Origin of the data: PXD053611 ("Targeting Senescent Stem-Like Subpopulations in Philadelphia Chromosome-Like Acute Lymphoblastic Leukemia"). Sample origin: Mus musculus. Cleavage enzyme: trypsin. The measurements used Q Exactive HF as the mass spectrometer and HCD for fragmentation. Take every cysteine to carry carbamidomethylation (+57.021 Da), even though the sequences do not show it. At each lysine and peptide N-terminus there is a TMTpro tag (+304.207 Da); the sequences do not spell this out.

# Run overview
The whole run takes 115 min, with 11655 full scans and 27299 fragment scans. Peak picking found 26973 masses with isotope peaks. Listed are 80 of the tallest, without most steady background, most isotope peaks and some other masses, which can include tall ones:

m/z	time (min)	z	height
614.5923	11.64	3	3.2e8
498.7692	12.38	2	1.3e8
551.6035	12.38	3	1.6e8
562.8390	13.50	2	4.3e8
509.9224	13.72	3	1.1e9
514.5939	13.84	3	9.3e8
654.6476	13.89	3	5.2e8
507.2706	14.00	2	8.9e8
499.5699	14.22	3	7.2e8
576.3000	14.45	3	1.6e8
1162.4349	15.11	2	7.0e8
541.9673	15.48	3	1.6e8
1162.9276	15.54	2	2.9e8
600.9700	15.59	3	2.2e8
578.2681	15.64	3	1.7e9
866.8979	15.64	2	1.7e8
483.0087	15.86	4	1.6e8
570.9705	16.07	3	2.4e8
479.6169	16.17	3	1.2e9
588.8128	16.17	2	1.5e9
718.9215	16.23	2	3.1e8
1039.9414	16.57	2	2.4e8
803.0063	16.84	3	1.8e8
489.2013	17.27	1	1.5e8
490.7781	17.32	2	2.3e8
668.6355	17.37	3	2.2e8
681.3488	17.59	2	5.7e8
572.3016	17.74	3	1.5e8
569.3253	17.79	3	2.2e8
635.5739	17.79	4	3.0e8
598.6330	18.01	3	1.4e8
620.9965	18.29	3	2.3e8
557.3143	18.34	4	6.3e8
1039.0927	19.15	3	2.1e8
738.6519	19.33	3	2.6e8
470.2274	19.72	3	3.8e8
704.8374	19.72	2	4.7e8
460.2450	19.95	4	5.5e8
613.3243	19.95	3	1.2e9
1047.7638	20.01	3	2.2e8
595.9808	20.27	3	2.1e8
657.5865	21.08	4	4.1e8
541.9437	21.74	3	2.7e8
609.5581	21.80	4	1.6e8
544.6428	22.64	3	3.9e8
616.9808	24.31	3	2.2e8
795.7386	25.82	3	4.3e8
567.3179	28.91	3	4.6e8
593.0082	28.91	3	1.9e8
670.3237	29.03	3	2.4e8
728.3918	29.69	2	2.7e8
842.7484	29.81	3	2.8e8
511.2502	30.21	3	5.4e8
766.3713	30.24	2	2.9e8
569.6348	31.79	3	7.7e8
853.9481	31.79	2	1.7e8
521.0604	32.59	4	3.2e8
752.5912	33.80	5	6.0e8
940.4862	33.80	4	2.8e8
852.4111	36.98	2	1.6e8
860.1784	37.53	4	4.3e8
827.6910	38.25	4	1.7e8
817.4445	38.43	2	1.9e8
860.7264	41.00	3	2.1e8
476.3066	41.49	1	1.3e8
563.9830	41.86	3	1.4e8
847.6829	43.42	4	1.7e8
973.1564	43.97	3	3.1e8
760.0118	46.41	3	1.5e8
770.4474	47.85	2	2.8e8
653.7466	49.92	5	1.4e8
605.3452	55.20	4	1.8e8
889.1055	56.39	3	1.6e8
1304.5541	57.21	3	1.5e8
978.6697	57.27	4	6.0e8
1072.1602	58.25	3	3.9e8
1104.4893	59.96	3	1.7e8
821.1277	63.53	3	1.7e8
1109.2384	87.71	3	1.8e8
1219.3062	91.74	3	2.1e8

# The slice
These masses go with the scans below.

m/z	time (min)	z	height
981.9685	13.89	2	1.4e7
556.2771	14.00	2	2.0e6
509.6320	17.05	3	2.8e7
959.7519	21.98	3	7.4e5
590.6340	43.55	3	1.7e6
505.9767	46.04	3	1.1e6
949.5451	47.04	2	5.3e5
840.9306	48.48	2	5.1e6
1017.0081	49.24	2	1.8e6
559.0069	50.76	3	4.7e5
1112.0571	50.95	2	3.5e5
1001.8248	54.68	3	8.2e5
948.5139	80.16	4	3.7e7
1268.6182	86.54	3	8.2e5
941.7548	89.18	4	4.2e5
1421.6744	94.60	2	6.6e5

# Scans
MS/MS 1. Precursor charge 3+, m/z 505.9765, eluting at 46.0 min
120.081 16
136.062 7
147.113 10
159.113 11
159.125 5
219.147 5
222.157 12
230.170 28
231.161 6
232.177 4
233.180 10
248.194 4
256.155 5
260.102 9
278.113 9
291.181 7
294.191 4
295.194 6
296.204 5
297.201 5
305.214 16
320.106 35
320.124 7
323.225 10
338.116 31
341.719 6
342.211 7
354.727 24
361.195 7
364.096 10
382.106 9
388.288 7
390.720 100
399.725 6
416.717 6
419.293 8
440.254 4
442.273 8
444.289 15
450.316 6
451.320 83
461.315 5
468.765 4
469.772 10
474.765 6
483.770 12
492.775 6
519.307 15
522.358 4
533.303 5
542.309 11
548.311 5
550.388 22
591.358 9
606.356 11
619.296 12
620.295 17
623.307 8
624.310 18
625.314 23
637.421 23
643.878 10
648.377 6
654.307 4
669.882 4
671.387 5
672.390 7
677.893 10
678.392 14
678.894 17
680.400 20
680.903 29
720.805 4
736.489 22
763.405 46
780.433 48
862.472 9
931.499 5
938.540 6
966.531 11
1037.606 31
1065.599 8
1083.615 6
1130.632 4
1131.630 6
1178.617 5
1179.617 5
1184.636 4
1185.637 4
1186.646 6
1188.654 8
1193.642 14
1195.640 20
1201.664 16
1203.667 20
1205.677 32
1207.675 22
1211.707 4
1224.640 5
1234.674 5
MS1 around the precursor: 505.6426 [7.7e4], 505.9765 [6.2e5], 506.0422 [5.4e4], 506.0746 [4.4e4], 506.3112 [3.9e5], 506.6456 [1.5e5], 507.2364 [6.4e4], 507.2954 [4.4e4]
Peak annotations:
120.081	imm(F)
231.161	b1^2
305.214	intact tag
320.124	internal FGD
390.720	b4^2
440.254	b5^2
451.320	y1
461.315	b1
474.765	b6-H2O^2
483.770	b6^2
533.303	b7^2
550.388	y2
591.358	b2-NH3
637.421	y3
648.377	b3-NH3
736.489	y4
763.405	b4-NH3
780.433	b4
862.472	b5-NH3
938.540	a6
966.531	b6
1037.606	a7
1065.599	b7
Hits:
1. RFGDVSVK 0.98

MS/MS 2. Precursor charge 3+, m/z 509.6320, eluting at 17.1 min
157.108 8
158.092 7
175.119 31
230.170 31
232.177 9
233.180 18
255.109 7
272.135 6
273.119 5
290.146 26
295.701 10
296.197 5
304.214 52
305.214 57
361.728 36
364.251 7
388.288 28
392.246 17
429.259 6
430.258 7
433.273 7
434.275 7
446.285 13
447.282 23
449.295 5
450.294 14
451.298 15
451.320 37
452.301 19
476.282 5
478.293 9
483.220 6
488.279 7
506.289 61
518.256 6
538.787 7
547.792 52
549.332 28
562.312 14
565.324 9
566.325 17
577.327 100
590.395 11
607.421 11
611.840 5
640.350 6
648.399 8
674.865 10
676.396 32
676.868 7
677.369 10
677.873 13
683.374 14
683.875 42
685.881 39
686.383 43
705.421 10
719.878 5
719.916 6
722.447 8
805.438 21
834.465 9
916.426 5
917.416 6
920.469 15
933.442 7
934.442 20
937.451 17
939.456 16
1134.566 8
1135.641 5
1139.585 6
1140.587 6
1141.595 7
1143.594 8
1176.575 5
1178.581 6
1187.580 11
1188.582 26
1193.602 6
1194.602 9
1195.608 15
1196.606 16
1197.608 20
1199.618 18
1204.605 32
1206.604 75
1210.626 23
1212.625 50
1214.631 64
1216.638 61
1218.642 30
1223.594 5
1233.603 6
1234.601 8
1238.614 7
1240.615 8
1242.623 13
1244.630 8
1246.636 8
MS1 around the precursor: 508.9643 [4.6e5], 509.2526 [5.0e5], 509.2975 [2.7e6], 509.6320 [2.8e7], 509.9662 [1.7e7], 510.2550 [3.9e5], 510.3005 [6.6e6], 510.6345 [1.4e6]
Peak annotations:
295.701	y2-NH3^2
304.214	y2^2
305.214	intact tag
361.728	y3^2
364.251	a1
392.246	b1
451.320	y1
478.293	a2
488.279	b2-H2O
506.289	b2
538.787	b7^2
549.332	a3
577.327	b3
590.395	y2-NH3
607.421	y2
648.399	a4
676.396	b4
705.421	y3-NH3
722.447	y3
805.438	b5
834.465	y4-NH3
920.469	b6
1135.641	y7
Hits:
1. SNAVEDRK 0.99

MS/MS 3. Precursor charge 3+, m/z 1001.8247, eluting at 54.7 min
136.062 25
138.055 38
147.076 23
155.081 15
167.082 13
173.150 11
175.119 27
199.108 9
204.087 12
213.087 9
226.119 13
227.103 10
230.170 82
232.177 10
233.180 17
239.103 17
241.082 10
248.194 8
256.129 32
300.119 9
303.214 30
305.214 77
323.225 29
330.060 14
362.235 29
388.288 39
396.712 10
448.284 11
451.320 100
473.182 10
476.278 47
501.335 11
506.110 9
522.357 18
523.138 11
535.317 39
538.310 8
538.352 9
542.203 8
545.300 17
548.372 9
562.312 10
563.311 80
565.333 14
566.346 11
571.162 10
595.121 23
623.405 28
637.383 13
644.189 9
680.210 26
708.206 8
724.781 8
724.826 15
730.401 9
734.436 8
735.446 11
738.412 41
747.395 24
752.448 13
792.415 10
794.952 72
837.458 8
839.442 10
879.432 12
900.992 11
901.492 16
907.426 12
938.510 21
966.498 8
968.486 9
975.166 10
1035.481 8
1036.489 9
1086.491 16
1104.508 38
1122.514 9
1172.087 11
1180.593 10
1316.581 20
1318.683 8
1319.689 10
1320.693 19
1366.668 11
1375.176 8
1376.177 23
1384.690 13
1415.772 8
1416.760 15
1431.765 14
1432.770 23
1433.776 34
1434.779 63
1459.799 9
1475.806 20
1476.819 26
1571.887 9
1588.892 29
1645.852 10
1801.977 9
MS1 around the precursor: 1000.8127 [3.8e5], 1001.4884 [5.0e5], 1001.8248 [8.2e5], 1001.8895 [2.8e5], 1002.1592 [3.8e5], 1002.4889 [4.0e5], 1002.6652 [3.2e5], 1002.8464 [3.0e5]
Peak annotations:
305.214	intact tag
362.235	b1
448.284	a2
451.320	y1
473.182	internal PSCQ
476.278	b2
522.357	y2
535.317	a3
538.310	internal PGINR
545.300	b3-H2O
563.311	b3
623.405	y3
734.436	y4-H2O
735.446	y4-H2O+i
738.412	y11^2
747.395	b5
752.448	y4
794.952	y12^2
879.432	a6
900.992	y14^2
901.492	y14^2+i
907.426	b6
938.510	y6
1035.481	b7
1036.489	b7+i
1104.508	b8-H3PO4
1316.581	b10-H3PO4
1475.806	y11
1476.819	y11+i
1588.892	y12
Hits:
1. GNSPSCQS[+79.9663]PDLPGINRGEETAK via the M+1 peak 0.99

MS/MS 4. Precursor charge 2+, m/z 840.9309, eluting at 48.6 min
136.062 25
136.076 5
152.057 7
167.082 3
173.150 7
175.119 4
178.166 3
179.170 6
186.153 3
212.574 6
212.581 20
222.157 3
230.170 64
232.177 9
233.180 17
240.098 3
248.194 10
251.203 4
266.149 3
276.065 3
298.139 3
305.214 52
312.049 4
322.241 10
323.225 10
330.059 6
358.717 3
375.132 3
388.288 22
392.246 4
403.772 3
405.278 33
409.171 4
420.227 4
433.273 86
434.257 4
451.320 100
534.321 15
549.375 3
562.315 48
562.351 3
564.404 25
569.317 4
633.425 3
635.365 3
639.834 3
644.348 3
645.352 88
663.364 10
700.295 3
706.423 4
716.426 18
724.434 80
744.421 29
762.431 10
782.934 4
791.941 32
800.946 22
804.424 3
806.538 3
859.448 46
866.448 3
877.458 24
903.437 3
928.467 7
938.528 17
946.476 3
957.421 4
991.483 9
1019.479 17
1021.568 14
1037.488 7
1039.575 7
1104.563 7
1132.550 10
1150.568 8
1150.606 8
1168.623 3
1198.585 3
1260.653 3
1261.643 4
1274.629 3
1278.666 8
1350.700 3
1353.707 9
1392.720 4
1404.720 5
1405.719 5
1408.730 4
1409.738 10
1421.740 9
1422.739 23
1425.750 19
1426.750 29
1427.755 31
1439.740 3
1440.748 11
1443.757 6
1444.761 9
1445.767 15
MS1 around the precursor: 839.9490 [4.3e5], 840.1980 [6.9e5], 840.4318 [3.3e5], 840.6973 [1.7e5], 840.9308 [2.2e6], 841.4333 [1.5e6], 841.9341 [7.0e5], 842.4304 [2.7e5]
Peak annotations:
276.065	internal DC
305.214	intact tag
375.132	internal VDC
405.278	a1
433.273	b1
451.320	y1
534.321	a2
562.315	b2
564.404	y2
645.352	b3-H3PO4
706.423	y3-H2O
724.434	y3
744.421	b4-H3PO4
791.941	precursor-H3PO4^2
859.448	b5-H3PO4
938.528	y5
957.421	b5
1019.479	b6-H3PO4
1021.568	y6-H3PO4
1150.606	y7-H3PO4
Hits:
1. QET[+79.9663]VDCLK 0.98

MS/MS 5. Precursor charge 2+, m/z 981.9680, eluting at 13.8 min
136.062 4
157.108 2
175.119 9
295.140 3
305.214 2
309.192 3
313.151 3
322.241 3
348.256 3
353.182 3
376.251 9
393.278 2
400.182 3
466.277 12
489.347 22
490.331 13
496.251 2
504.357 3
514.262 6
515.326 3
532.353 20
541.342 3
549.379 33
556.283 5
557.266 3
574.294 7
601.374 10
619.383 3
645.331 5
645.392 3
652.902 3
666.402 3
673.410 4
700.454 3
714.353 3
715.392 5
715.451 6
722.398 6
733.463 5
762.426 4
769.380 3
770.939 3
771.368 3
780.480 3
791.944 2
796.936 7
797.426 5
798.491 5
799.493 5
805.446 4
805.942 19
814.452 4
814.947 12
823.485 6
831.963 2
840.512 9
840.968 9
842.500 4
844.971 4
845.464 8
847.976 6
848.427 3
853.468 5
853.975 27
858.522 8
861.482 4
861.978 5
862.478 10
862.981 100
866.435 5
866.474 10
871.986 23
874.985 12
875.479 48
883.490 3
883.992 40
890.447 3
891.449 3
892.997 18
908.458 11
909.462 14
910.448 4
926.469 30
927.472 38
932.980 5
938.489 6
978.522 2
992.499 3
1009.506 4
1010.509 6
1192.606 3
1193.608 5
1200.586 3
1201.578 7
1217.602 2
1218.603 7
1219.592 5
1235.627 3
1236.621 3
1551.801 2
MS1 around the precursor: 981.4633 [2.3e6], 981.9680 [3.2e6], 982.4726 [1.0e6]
Peak annotations:
157.108	y1-H2O
175.119	y1
305.214	intact tag
348.256	a1
376.251	b1
504.357	a2
515.326	b2-NH3
532.353	b2
556.283	y5-H2O
557.266	y5-NH3
574.294	y5
601.374	b3-H3PO4
645.331	y6
714.353	y7-H2O
908.458	y9-H2O
909.462	y9-H2O+i
926.469	y9
927.472	y9+i
938.489	b5-H3PO4
1009.506	y10-H3PO4
1010.509	y10-H3PO4+i
Hits:
1. ARS[+79.9663]RT[+79.9663]PPSAPSQSR via the M+1 peak 0.70
2. ARS[+79.9663]RTPPS[+79.9663]APSQSR via the M+1 peak 0.20
3. ARSRT[+79.9663]PPS[+79.9663]APSQSR via the M+1 peak 0.05
Localization is not certain.

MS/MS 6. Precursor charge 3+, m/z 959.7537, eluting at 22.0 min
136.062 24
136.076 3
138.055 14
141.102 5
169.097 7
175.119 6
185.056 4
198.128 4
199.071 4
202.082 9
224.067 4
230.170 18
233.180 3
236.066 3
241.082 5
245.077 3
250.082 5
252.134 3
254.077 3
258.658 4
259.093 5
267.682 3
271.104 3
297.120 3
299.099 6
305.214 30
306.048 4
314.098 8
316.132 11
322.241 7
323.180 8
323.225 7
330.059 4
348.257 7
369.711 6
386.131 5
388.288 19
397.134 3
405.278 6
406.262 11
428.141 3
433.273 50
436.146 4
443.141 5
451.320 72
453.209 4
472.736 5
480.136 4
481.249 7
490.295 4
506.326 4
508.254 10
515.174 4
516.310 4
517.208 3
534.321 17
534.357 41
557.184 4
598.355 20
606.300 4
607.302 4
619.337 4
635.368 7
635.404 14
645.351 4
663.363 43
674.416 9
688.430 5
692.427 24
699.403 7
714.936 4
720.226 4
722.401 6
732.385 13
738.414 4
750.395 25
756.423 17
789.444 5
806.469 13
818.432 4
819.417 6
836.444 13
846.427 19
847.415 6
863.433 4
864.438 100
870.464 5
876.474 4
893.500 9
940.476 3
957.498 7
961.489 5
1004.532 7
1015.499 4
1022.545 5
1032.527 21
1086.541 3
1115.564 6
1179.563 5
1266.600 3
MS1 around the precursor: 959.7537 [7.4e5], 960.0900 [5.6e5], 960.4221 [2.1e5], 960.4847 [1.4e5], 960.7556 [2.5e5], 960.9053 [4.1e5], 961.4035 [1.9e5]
Peak annotations:
141.102	internal PA-CO
169.097	internal PA
202.082	internal SN
241.082	internal EE-H2O
245.077	internal DE
259.093	internal EE
305.214	intact tag
316.132	internal PAM[+15.9949]
369.711	y4-H2O^2
405.278	a1
433.273	b1
451.320	y1
506.326	a2
516.310	b2-H2O
517.208	internal PAM[+15.9949]SN
534.321	b2
534.357	y2-CH4SO
598.355	y2
635.368	a3
635.404	y3-CH4SO
645.351	b3-H2O
663.363	b3
692.427	y4-CH4SO
699.403	y3
722.401	a4
732.385	b4-H2O
738.414	y4-H2O
750.395	b4
756.423	y4
806.469	y5-CH4SO
836.444	a5
846.427	b5-H2O
847.415	b5-NH3
864.438	b5
870.464	y5
893.500	y6-CH4SO
940.476	y6-NH3
957.498	y6
961.489	b6
1004.532	a7
1015.499	b7-NH3
1022.545	y7-CH4SO
1032.527	b7
1086.541	y7
1115.564	b8-CH4SO
1179.563	b8
1266.600	b9
Hits:
1. QTESNPAM[+15.9949]SNS[+79.9663]DEESNGTM[+15.9949]K 0.75
2. QTESNPAM[+15.9949]S[+79.9663]NSDEESNGTM[+15.9949]K 0.20
Localization is not certain.

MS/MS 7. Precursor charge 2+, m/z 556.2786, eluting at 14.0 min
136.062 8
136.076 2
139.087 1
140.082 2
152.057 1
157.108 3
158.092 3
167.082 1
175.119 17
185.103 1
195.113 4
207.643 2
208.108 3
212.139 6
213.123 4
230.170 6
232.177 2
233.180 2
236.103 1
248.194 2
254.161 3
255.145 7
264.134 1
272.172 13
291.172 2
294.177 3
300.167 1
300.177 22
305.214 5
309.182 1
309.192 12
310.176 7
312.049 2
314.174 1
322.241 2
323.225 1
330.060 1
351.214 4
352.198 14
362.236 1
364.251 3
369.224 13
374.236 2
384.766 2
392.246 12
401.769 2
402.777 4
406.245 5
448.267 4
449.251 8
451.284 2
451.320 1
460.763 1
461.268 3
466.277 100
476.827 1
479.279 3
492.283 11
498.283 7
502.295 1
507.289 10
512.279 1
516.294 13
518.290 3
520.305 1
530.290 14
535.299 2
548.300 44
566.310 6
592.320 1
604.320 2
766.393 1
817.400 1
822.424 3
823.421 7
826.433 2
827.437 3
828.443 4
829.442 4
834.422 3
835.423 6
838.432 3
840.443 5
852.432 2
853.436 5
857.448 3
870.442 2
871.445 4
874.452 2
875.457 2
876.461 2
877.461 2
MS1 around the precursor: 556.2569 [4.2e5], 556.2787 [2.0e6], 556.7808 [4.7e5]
Peak annotations:
157.108	y1-H2O
158.092	y1-NH3
175.119	y1
195.113	internal PP
254.161	y2-H2O
255.145	y2-NH3
272.172	y2
305.214	intact tag
351.214	y3-H2O
352.198	y3-NH3
364.251	a1
369.224	y3
392.246	b1
448.267	y4-H2O
449.251	y4-NH3
451.284	a2
461.268	b2-H2O
466.277	y4
479.279	b2
507.289	precursor-H3PO4^2
535.299	y5-H3PO4
548.300	b3-H3PO4
Hits:
1. SSS[+79.9663]PPPR 0.95

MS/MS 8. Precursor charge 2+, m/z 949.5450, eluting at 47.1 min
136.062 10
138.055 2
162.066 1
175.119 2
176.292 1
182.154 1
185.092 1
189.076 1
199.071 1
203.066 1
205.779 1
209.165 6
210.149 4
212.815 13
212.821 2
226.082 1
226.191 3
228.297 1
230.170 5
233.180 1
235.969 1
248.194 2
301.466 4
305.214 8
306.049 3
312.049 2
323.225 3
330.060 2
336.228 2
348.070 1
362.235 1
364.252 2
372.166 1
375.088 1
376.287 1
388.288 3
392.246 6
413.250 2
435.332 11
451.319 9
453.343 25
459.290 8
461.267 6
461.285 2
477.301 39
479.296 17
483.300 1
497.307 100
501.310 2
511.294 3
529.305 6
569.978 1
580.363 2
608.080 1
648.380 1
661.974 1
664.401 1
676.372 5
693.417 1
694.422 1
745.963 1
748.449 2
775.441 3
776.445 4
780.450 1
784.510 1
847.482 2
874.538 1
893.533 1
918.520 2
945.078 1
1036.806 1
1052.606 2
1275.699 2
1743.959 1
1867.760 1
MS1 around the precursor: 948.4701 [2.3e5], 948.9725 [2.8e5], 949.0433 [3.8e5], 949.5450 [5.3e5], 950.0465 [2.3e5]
Peak annotations:
305.214	intact tag
364.252	a1
392.246	b1
451.319	y1
501.310	a2
511.294	b2-H2O
529.305	b2
648.380	a3
676.372	b3
693.417	y3
694.422	y3+i
775.441	b4
776.445	b4+i
780.450	y4
893.533	y5
Hits:
1. SHFVAASLSNQK via the M+1 peak 0.90

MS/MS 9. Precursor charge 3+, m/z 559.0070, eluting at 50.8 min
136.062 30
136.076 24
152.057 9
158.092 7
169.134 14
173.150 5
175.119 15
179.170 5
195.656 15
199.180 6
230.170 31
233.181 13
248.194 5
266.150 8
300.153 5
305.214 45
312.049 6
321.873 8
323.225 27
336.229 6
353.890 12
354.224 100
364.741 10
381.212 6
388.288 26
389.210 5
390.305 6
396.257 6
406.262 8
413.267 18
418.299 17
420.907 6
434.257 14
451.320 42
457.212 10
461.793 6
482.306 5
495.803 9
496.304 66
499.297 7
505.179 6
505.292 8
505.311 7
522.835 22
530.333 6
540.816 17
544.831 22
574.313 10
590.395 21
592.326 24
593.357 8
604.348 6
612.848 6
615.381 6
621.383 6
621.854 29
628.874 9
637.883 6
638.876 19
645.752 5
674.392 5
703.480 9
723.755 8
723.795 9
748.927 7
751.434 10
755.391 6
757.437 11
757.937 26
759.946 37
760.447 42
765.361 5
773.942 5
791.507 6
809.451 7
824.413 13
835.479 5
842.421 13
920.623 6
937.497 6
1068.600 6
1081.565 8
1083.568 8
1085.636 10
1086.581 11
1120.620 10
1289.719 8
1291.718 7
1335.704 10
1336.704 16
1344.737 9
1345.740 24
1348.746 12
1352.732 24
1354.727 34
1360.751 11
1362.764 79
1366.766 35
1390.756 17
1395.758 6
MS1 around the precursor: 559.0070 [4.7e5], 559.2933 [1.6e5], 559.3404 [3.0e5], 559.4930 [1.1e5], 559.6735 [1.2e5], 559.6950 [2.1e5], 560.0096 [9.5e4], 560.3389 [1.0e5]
Peak annotations:
136.076	imm(Y)
305.214	intact tag
406.262	a1
434.257	b1
451.320	y1
505.292	b2
574.313	b3-H2O
590.395	y2-NH3
592.326	b3
612.848	b8^2
621.383	y8^2
703.480	y3-NH3
755.391	b4
824.413	b5-H2O
842.421	b5
920.623	y5
937.497	b6-H2O
Hits:
1. EASYSLIRK 0.90

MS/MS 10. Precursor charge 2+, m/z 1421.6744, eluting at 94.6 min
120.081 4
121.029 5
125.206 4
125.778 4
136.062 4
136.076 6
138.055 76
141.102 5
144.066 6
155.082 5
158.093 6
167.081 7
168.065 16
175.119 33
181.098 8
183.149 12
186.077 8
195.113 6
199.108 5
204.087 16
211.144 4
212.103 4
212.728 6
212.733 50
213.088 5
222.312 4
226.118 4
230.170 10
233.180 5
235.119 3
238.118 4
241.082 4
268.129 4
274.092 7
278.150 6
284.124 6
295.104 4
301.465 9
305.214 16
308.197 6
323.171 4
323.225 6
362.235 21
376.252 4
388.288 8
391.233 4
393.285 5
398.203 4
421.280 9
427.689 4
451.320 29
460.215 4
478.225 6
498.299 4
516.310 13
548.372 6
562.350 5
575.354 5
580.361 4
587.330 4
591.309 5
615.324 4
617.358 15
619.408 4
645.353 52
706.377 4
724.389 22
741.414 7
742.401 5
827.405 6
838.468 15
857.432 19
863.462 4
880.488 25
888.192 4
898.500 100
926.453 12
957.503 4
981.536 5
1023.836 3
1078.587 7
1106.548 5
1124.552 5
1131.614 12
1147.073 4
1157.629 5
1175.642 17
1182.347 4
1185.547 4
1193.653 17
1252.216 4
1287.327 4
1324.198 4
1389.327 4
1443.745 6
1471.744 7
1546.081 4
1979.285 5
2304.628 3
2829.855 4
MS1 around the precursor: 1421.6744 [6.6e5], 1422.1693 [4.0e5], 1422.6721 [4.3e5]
Peak annotations:
158.093	y1-NH3
175.119	y1
284.124	internal PGE
305.214	intact tag
308.197	internal PPI
362.235	b1
421.280	internal PPIL
460.215	y4-H2O
478.225	y4
498.299	b3-H2O
516.310	b3
591.309	y5
617.358	a4
645.353	b4
724.389	b5-H2O
742.401	b5
857.432	b6
880.488	y8-H2O
898.500	y8
926.453	b7-H3PO4
981.536	y9-H3PO4
1078.587	y10-H3PO4
1124.552	b9-H3PO4
1175.642	y11-H3PO4
1471.744	b12-H3PO4
Hits:
1. GPGEPDS[+79.9663]PTPLHPPT[+79.9663]PPILSTDR 0.65
2. GPGEPDSPT[+79.9663]PLHPPT[+79.9663]PPILSTDR 0.30
Localization is not certain.

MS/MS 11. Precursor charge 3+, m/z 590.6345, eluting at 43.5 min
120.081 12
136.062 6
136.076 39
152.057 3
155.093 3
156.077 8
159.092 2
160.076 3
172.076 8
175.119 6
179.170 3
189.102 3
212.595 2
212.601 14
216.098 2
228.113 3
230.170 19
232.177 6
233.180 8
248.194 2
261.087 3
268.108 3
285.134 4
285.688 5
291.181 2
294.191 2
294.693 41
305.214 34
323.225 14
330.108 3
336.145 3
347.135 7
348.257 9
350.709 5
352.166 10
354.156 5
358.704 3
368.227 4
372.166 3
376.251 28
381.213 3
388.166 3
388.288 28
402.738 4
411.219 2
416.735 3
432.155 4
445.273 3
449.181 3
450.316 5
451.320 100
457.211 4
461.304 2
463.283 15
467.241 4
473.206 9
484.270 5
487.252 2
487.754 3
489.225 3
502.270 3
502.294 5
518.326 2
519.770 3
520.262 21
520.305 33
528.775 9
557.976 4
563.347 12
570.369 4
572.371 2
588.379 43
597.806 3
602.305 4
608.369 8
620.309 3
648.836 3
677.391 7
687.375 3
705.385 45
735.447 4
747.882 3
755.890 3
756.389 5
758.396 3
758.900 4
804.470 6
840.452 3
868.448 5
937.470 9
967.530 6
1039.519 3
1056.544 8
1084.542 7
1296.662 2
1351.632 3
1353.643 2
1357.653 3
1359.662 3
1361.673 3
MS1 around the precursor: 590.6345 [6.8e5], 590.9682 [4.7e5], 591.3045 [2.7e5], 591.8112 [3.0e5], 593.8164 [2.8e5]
Peak annotations:
120.081	imm(F)
136.076	imm(Y)
216.098	internal SGA
285.134	internal FH
294.693	y2^2
305.214	intact tag
348.257	a1
368.227	y3^2
376.251	b1
402.738	y4-H3PO4^2
445.273	b2-H2O
451.320	y1
463.283	b2
484.270	y5-H3PO4^2
502.294	b3-H2O
520.305	b3
557.976	precursor-H3PO4^3
570.369	y2-H2O
588.379	y2
648.836	y9-H3PO4^2
677.391	a5
687.375	b5-H2O
705.385	b5
735.447	y3
804.470	y4-H3PO4
840.452	a6
868.448	b6
937.470	b7-H3PO4
967.530	y5-H3PO4
1084.542	b8-H3PO4
1296.662	y9-H3PO4
Hits:
1. ASGANYS[+79.9663]FHK 0.99

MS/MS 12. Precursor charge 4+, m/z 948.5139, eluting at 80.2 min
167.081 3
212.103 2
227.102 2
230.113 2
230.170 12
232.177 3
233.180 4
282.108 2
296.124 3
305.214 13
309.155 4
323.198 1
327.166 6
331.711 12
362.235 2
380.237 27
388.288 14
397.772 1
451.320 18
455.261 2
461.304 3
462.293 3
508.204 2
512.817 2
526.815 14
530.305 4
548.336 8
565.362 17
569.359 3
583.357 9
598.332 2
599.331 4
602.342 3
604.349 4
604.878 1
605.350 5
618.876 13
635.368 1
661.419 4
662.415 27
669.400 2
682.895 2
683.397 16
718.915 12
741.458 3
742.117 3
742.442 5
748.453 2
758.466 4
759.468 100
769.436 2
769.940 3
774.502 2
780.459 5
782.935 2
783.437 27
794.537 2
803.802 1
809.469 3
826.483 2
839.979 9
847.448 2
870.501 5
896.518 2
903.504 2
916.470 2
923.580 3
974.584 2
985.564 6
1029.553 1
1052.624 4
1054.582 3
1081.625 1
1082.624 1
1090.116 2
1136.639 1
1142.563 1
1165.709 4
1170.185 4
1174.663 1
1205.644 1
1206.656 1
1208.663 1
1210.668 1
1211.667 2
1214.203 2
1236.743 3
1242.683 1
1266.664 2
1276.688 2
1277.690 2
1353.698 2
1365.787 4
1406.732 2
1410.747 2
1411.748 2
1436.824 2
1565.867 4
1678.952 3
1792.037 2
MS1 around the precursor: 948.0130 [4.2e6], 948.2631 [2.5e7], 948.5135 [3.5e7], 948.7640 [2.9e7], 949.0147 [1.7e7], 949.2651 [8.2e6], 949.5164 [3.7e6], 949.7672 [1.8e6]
Peak annotations:
212.103	internal PN
305.214	intact tag
309.155	internal PPN
323.198	y3-NH3^2
331.711	y3^2
380.237	y4^2
451.320	y1
548.336	y2-NH3
565.362	y2
662.415	y3
741.458	y4-H2O
742.442	y4-NH3
759.468	y4
896.518	b11^2
1792.037	b11
Hits:
1. WKVISPTGNEAM[+15.9949]VPS[+79.9663]VCFLIPPPNK via the M+1 peak 0.60
2. WKVIS[+79.9663]PTGNEAM[+15.9949]VPSVCFLIPPPNK via the M+1 peak 0.10
3. WKVISPTGNEAMVPS[+79.9663]VCFLIP[+15.9949]PPNK via the M+1 peak 0.05
4. WKVISPTGNEAMVP[+15.9949]S[+79.9663]VCFLIPPPNK via the M+1 peak 0.05
5. none of these 0.20
Localization is not certain.

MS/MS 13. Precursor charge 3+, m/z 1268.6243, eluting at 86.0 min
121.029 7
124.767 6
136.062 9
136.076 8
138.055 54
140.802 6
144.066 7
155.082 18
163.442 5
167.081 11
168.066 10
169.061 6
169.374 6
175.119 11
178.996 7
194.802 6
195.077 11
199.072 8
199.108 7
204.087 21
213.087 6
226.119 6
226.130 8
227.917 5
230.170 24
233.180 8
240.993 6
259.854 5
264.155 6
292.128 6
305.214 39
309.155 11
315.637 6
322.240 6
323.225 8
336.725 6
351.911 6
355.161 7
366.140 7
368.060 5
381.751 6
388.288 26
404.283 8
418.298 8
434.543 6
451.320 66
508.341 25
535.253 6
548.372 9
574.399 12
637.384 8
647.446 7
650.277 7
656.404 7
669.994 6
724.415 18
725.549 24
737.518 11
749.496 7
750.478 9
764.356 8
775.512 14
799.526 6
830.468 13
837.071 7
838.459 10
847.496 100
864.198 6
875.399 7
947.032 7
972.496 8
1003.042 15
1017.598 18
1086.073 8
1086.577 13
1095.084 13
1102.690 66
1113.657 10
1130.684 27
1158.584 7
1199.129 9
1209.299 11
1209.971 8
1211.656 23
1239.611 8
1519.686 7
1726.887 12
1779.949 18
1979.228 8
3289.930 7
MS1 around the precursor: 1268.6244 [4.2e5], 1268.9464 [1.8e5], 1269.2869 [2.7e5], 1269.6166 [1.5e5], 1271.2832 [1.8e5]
Peak annotations:
136.076	imm(Y)
305.214	intact tag
309.155	internal PPN
418.298	b1
451.320	y1
508.341	y2
535.253	internal PPNPE
574.399	b2
637.384	y3
647.446	a3
650.277	internal PPNPED
724.415	y4
830.468	b5-NH3
838.459	y5
847.496	b5
1003.042	b16-H3PO4^2
1017.598	b7
1102.690	a8
1113.657	b8-NH3
1130.684	b8
1211.656	y8
1779.949	b14
Hits:
1. LRTGDLGIPPNPEDRS[+79.9663]PS[+79.9663]PEPIYNSEGK 0.85
2. LRTGDLGIPPNPEDRS[+79.9663]PSPEPIY[+79.9663]NSEGK 0.05
Localization is not certain.

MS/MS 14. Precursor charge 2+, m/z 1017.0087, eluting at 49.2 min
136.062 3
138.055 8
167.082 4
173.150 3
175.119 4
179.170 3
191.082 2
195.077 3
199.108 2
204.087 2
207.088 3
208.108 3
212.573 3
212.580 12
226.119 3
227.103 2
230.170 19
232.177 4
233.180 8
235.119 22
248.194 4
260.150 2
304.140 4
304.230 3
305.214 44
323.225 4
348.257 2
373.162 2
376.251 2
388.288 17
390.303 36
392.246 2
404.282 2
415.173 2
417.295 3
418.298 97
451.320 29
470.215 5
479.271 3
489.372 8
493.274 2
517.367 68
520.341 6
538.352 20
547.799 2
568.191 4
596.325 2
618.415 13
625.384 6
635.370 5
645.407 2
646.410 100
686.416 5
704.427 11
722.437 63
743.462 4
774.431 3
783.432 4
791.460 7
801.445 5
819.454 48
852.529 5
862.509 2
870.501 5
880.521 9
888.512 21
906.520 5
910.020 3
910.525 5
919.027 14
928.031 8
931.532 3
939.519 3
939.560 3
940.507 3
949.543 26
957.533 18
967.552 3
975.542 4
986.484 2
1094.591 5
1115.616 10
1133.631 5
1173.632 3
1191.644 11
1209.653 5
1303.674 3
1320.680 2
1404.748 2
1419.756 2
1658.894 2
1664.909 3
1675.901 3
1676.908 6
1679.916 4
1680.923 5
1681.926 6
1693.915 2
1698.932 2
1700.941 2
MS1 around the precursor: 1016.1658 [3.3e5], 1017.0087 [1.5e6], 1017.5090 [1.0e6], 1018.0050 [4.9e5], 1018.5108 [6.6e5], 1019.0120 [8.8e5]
Peak annotations:
199.108	internal EP-CO
227.103	internal EP
235.119	internal PH
305.214	intact tag
390.303	a1
418.298	b1
451.320	y1
489.372	a2
517.367	b2
520.341	y2-H2O
538.352	y2
618.415	a3
625.384	y3
646.410	b3
704.427	y4-H2O
722.437	y4
743.462	b4
791.460	y5-H3PO4
852.529	a5
862.509	b5-H2O
880.521	b5
888.512	y6-H3PO4
949.543	b6-H3PO4
986.484	y6
Hits:
1. LVEPHS[+79.9663]PS[+79.9663]PSSK 0.99

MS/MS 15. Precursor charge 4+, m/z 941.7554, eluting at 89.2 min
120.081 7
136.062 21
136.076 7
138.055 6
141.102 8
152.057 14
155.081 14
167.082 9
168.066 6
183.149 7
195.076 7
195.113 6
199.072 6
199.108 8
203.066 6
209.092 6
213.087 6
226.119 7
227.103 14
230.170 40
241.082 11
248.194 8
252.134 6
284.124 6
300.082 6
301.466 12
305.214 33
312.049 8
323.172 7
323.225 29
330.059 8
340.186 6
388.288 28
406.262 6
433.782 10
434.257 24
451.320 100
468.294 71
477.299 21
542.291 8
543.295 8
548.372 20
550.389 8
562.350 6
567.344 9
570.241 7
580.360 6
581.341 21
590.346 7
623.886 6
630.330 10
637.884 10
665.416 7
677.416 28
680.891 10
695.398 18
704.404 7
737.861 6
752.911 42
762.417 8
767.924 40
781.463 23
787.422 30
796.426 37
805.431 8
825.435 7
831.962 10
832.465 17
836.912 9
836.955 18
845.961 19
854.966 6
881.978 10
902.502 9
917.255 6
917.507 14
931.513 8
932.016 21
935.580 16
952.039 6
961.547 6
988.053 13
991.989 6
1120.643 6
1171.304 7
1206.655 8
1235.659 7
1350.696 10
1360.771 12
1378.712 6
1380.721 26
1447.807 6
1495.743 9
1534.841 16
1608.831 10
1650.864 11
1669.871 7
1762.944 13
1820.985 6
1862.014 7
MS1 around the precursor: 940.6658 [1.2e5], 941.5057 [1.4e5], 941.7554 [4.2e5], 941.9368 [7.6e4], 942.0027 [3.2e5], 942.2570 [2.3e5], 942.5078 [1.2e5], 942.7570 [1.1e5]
Peak annotations:
199.108	internal PT
203.066	internal DS
209.092	internal PE-H2O
227.103	internal PE
305.214	intact tag
340.186	internal PEI
406.262	a1
433.782	b2^2
434.257	b1
451.320	y1
468.294	b3-H3PO4^2
562.350	y2-H2O
570.241	internal PEIDD
580.360	y2
581.341	b5-H3PO4^2
630.330	b5^2
637.884	b6-H3PO4^2
677.416	y3
680.891	y9^2
695.398	b7-H3PO4^2
752.911	b8-H3PO4^2
767.924	y11^2
796.426	b9-H3PO4^2
825.435	y12^2
845.961	b10-H3PO4^2
881.978	y13^2
902.502	b11-H3PO4^2
931.513	y14^2
932.016	y14^2+i
935.580	b3-H3PO4
952.039	b12-H3PO4^2
988.053	y15^2
1360.771	y9
1447.807	y10
1534.841	y11
1762.944	y13
1862.014	y14
Hits:
1. EKS[+79.9663]PEIDDSVIVIDSSPTSIREPEK via the M+1 peak 0.99

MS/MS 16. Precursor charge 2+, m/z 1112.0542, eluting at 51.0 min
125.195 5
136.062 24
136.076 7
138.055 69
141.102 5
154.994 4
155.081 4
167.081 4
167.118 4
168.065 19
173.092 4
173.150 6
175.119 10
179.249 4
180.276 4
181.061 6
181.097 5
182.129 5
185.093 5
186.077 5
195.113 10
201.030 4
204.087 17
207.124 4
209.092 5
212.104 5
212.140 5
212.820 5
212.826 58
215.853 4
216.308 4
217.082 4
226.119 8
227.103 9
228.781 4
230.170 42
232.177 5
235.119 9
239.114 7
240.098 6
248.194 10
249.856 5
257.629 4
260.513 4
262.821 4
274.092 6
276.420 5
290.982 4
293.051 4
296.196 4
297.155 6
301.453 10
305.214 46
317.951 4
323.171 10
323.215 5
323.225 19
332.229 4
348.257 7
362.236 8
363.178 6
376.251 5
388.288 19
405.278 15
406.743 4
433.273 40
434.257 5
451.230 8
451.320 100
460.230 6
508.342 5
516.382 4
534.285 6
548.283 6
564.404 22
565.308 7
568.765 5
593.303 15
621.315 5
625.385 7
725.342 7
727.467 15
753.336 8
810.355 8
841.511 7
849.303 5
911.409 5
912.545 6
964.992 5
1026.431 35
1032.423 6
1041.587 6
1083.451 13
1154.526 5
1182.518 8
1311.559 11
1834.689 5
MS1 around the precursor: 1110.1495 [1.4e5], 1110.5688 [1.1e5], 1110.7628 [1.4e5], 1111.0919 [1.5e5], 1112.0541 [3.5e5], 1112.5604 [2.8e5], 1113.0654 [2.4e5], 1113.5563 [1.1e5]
Peak annotations:
136.076	imm(Y)
305.214	intact tag
405.278	a1
433.273	b1
451.320	y1
564.404	y2
565.308	a2
593.303	b2
725.342	a3
727.467	y3
753.336	b3
810.355	b4
841.511	y4
911.409	b5
912.545	y5
1026.431	b6
1041.587	y6
1083.451	b7
1154.526	a8
1182.518	b8
1311.559	b9
Hits:
1. QCCGTDGVEANYIK 0.99

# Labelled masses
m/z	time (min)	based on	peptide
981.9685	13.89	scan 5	ARS[+79.9663]RT[+79.9663]PPSAPSQSR via the M+1 peak (site uncertain)
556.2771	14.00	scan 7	SSS[+79.9663]PPPR
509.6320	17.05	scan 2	SNAVEDRK
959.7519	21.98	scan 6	QTESNPAM[+15.9949]SNS[+79.9663]DEESNGTM[+15.9949]K (site uncertain)
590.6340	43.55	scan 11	ASGANYS[+79.9663]FHK
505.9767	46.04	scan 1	RFGDVSVK
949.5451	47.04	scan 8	SHFVAASLSNQK via the M+1 peak
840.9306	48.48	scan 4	QET[+79.9663]VDCLK
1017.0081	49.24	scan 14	LVEPHS[+79.9663]PS[+79.9663]PSSK
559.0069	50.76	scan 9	EASYSLIRK
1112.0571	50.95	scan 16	QCCGTDGVEANYIK
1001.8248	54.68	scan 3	GNSPSCQS[+79.9663]PDLPGINRGEETAK via the M+1 peak
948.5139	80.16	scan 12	WKVISPTGNEAM[+15.9949]VPS[+79.9663]VCFLIPPPNK via the M+1 peak (site uncertain)
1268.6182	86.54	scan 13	LRTGDLGIPPNPEDRS[+79.9663]PS[+79.9663]PEPIYNSEGK (site uncertain)
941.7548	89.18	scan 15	EKS[+79.9663]PEIDDSVIVIDSSPTSIREPEK via the M+1 peak
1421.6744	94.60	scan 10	GPGEPDS[+79.9663]PTPLHPPT[+79.9663]PPILSTDR (site uncertain)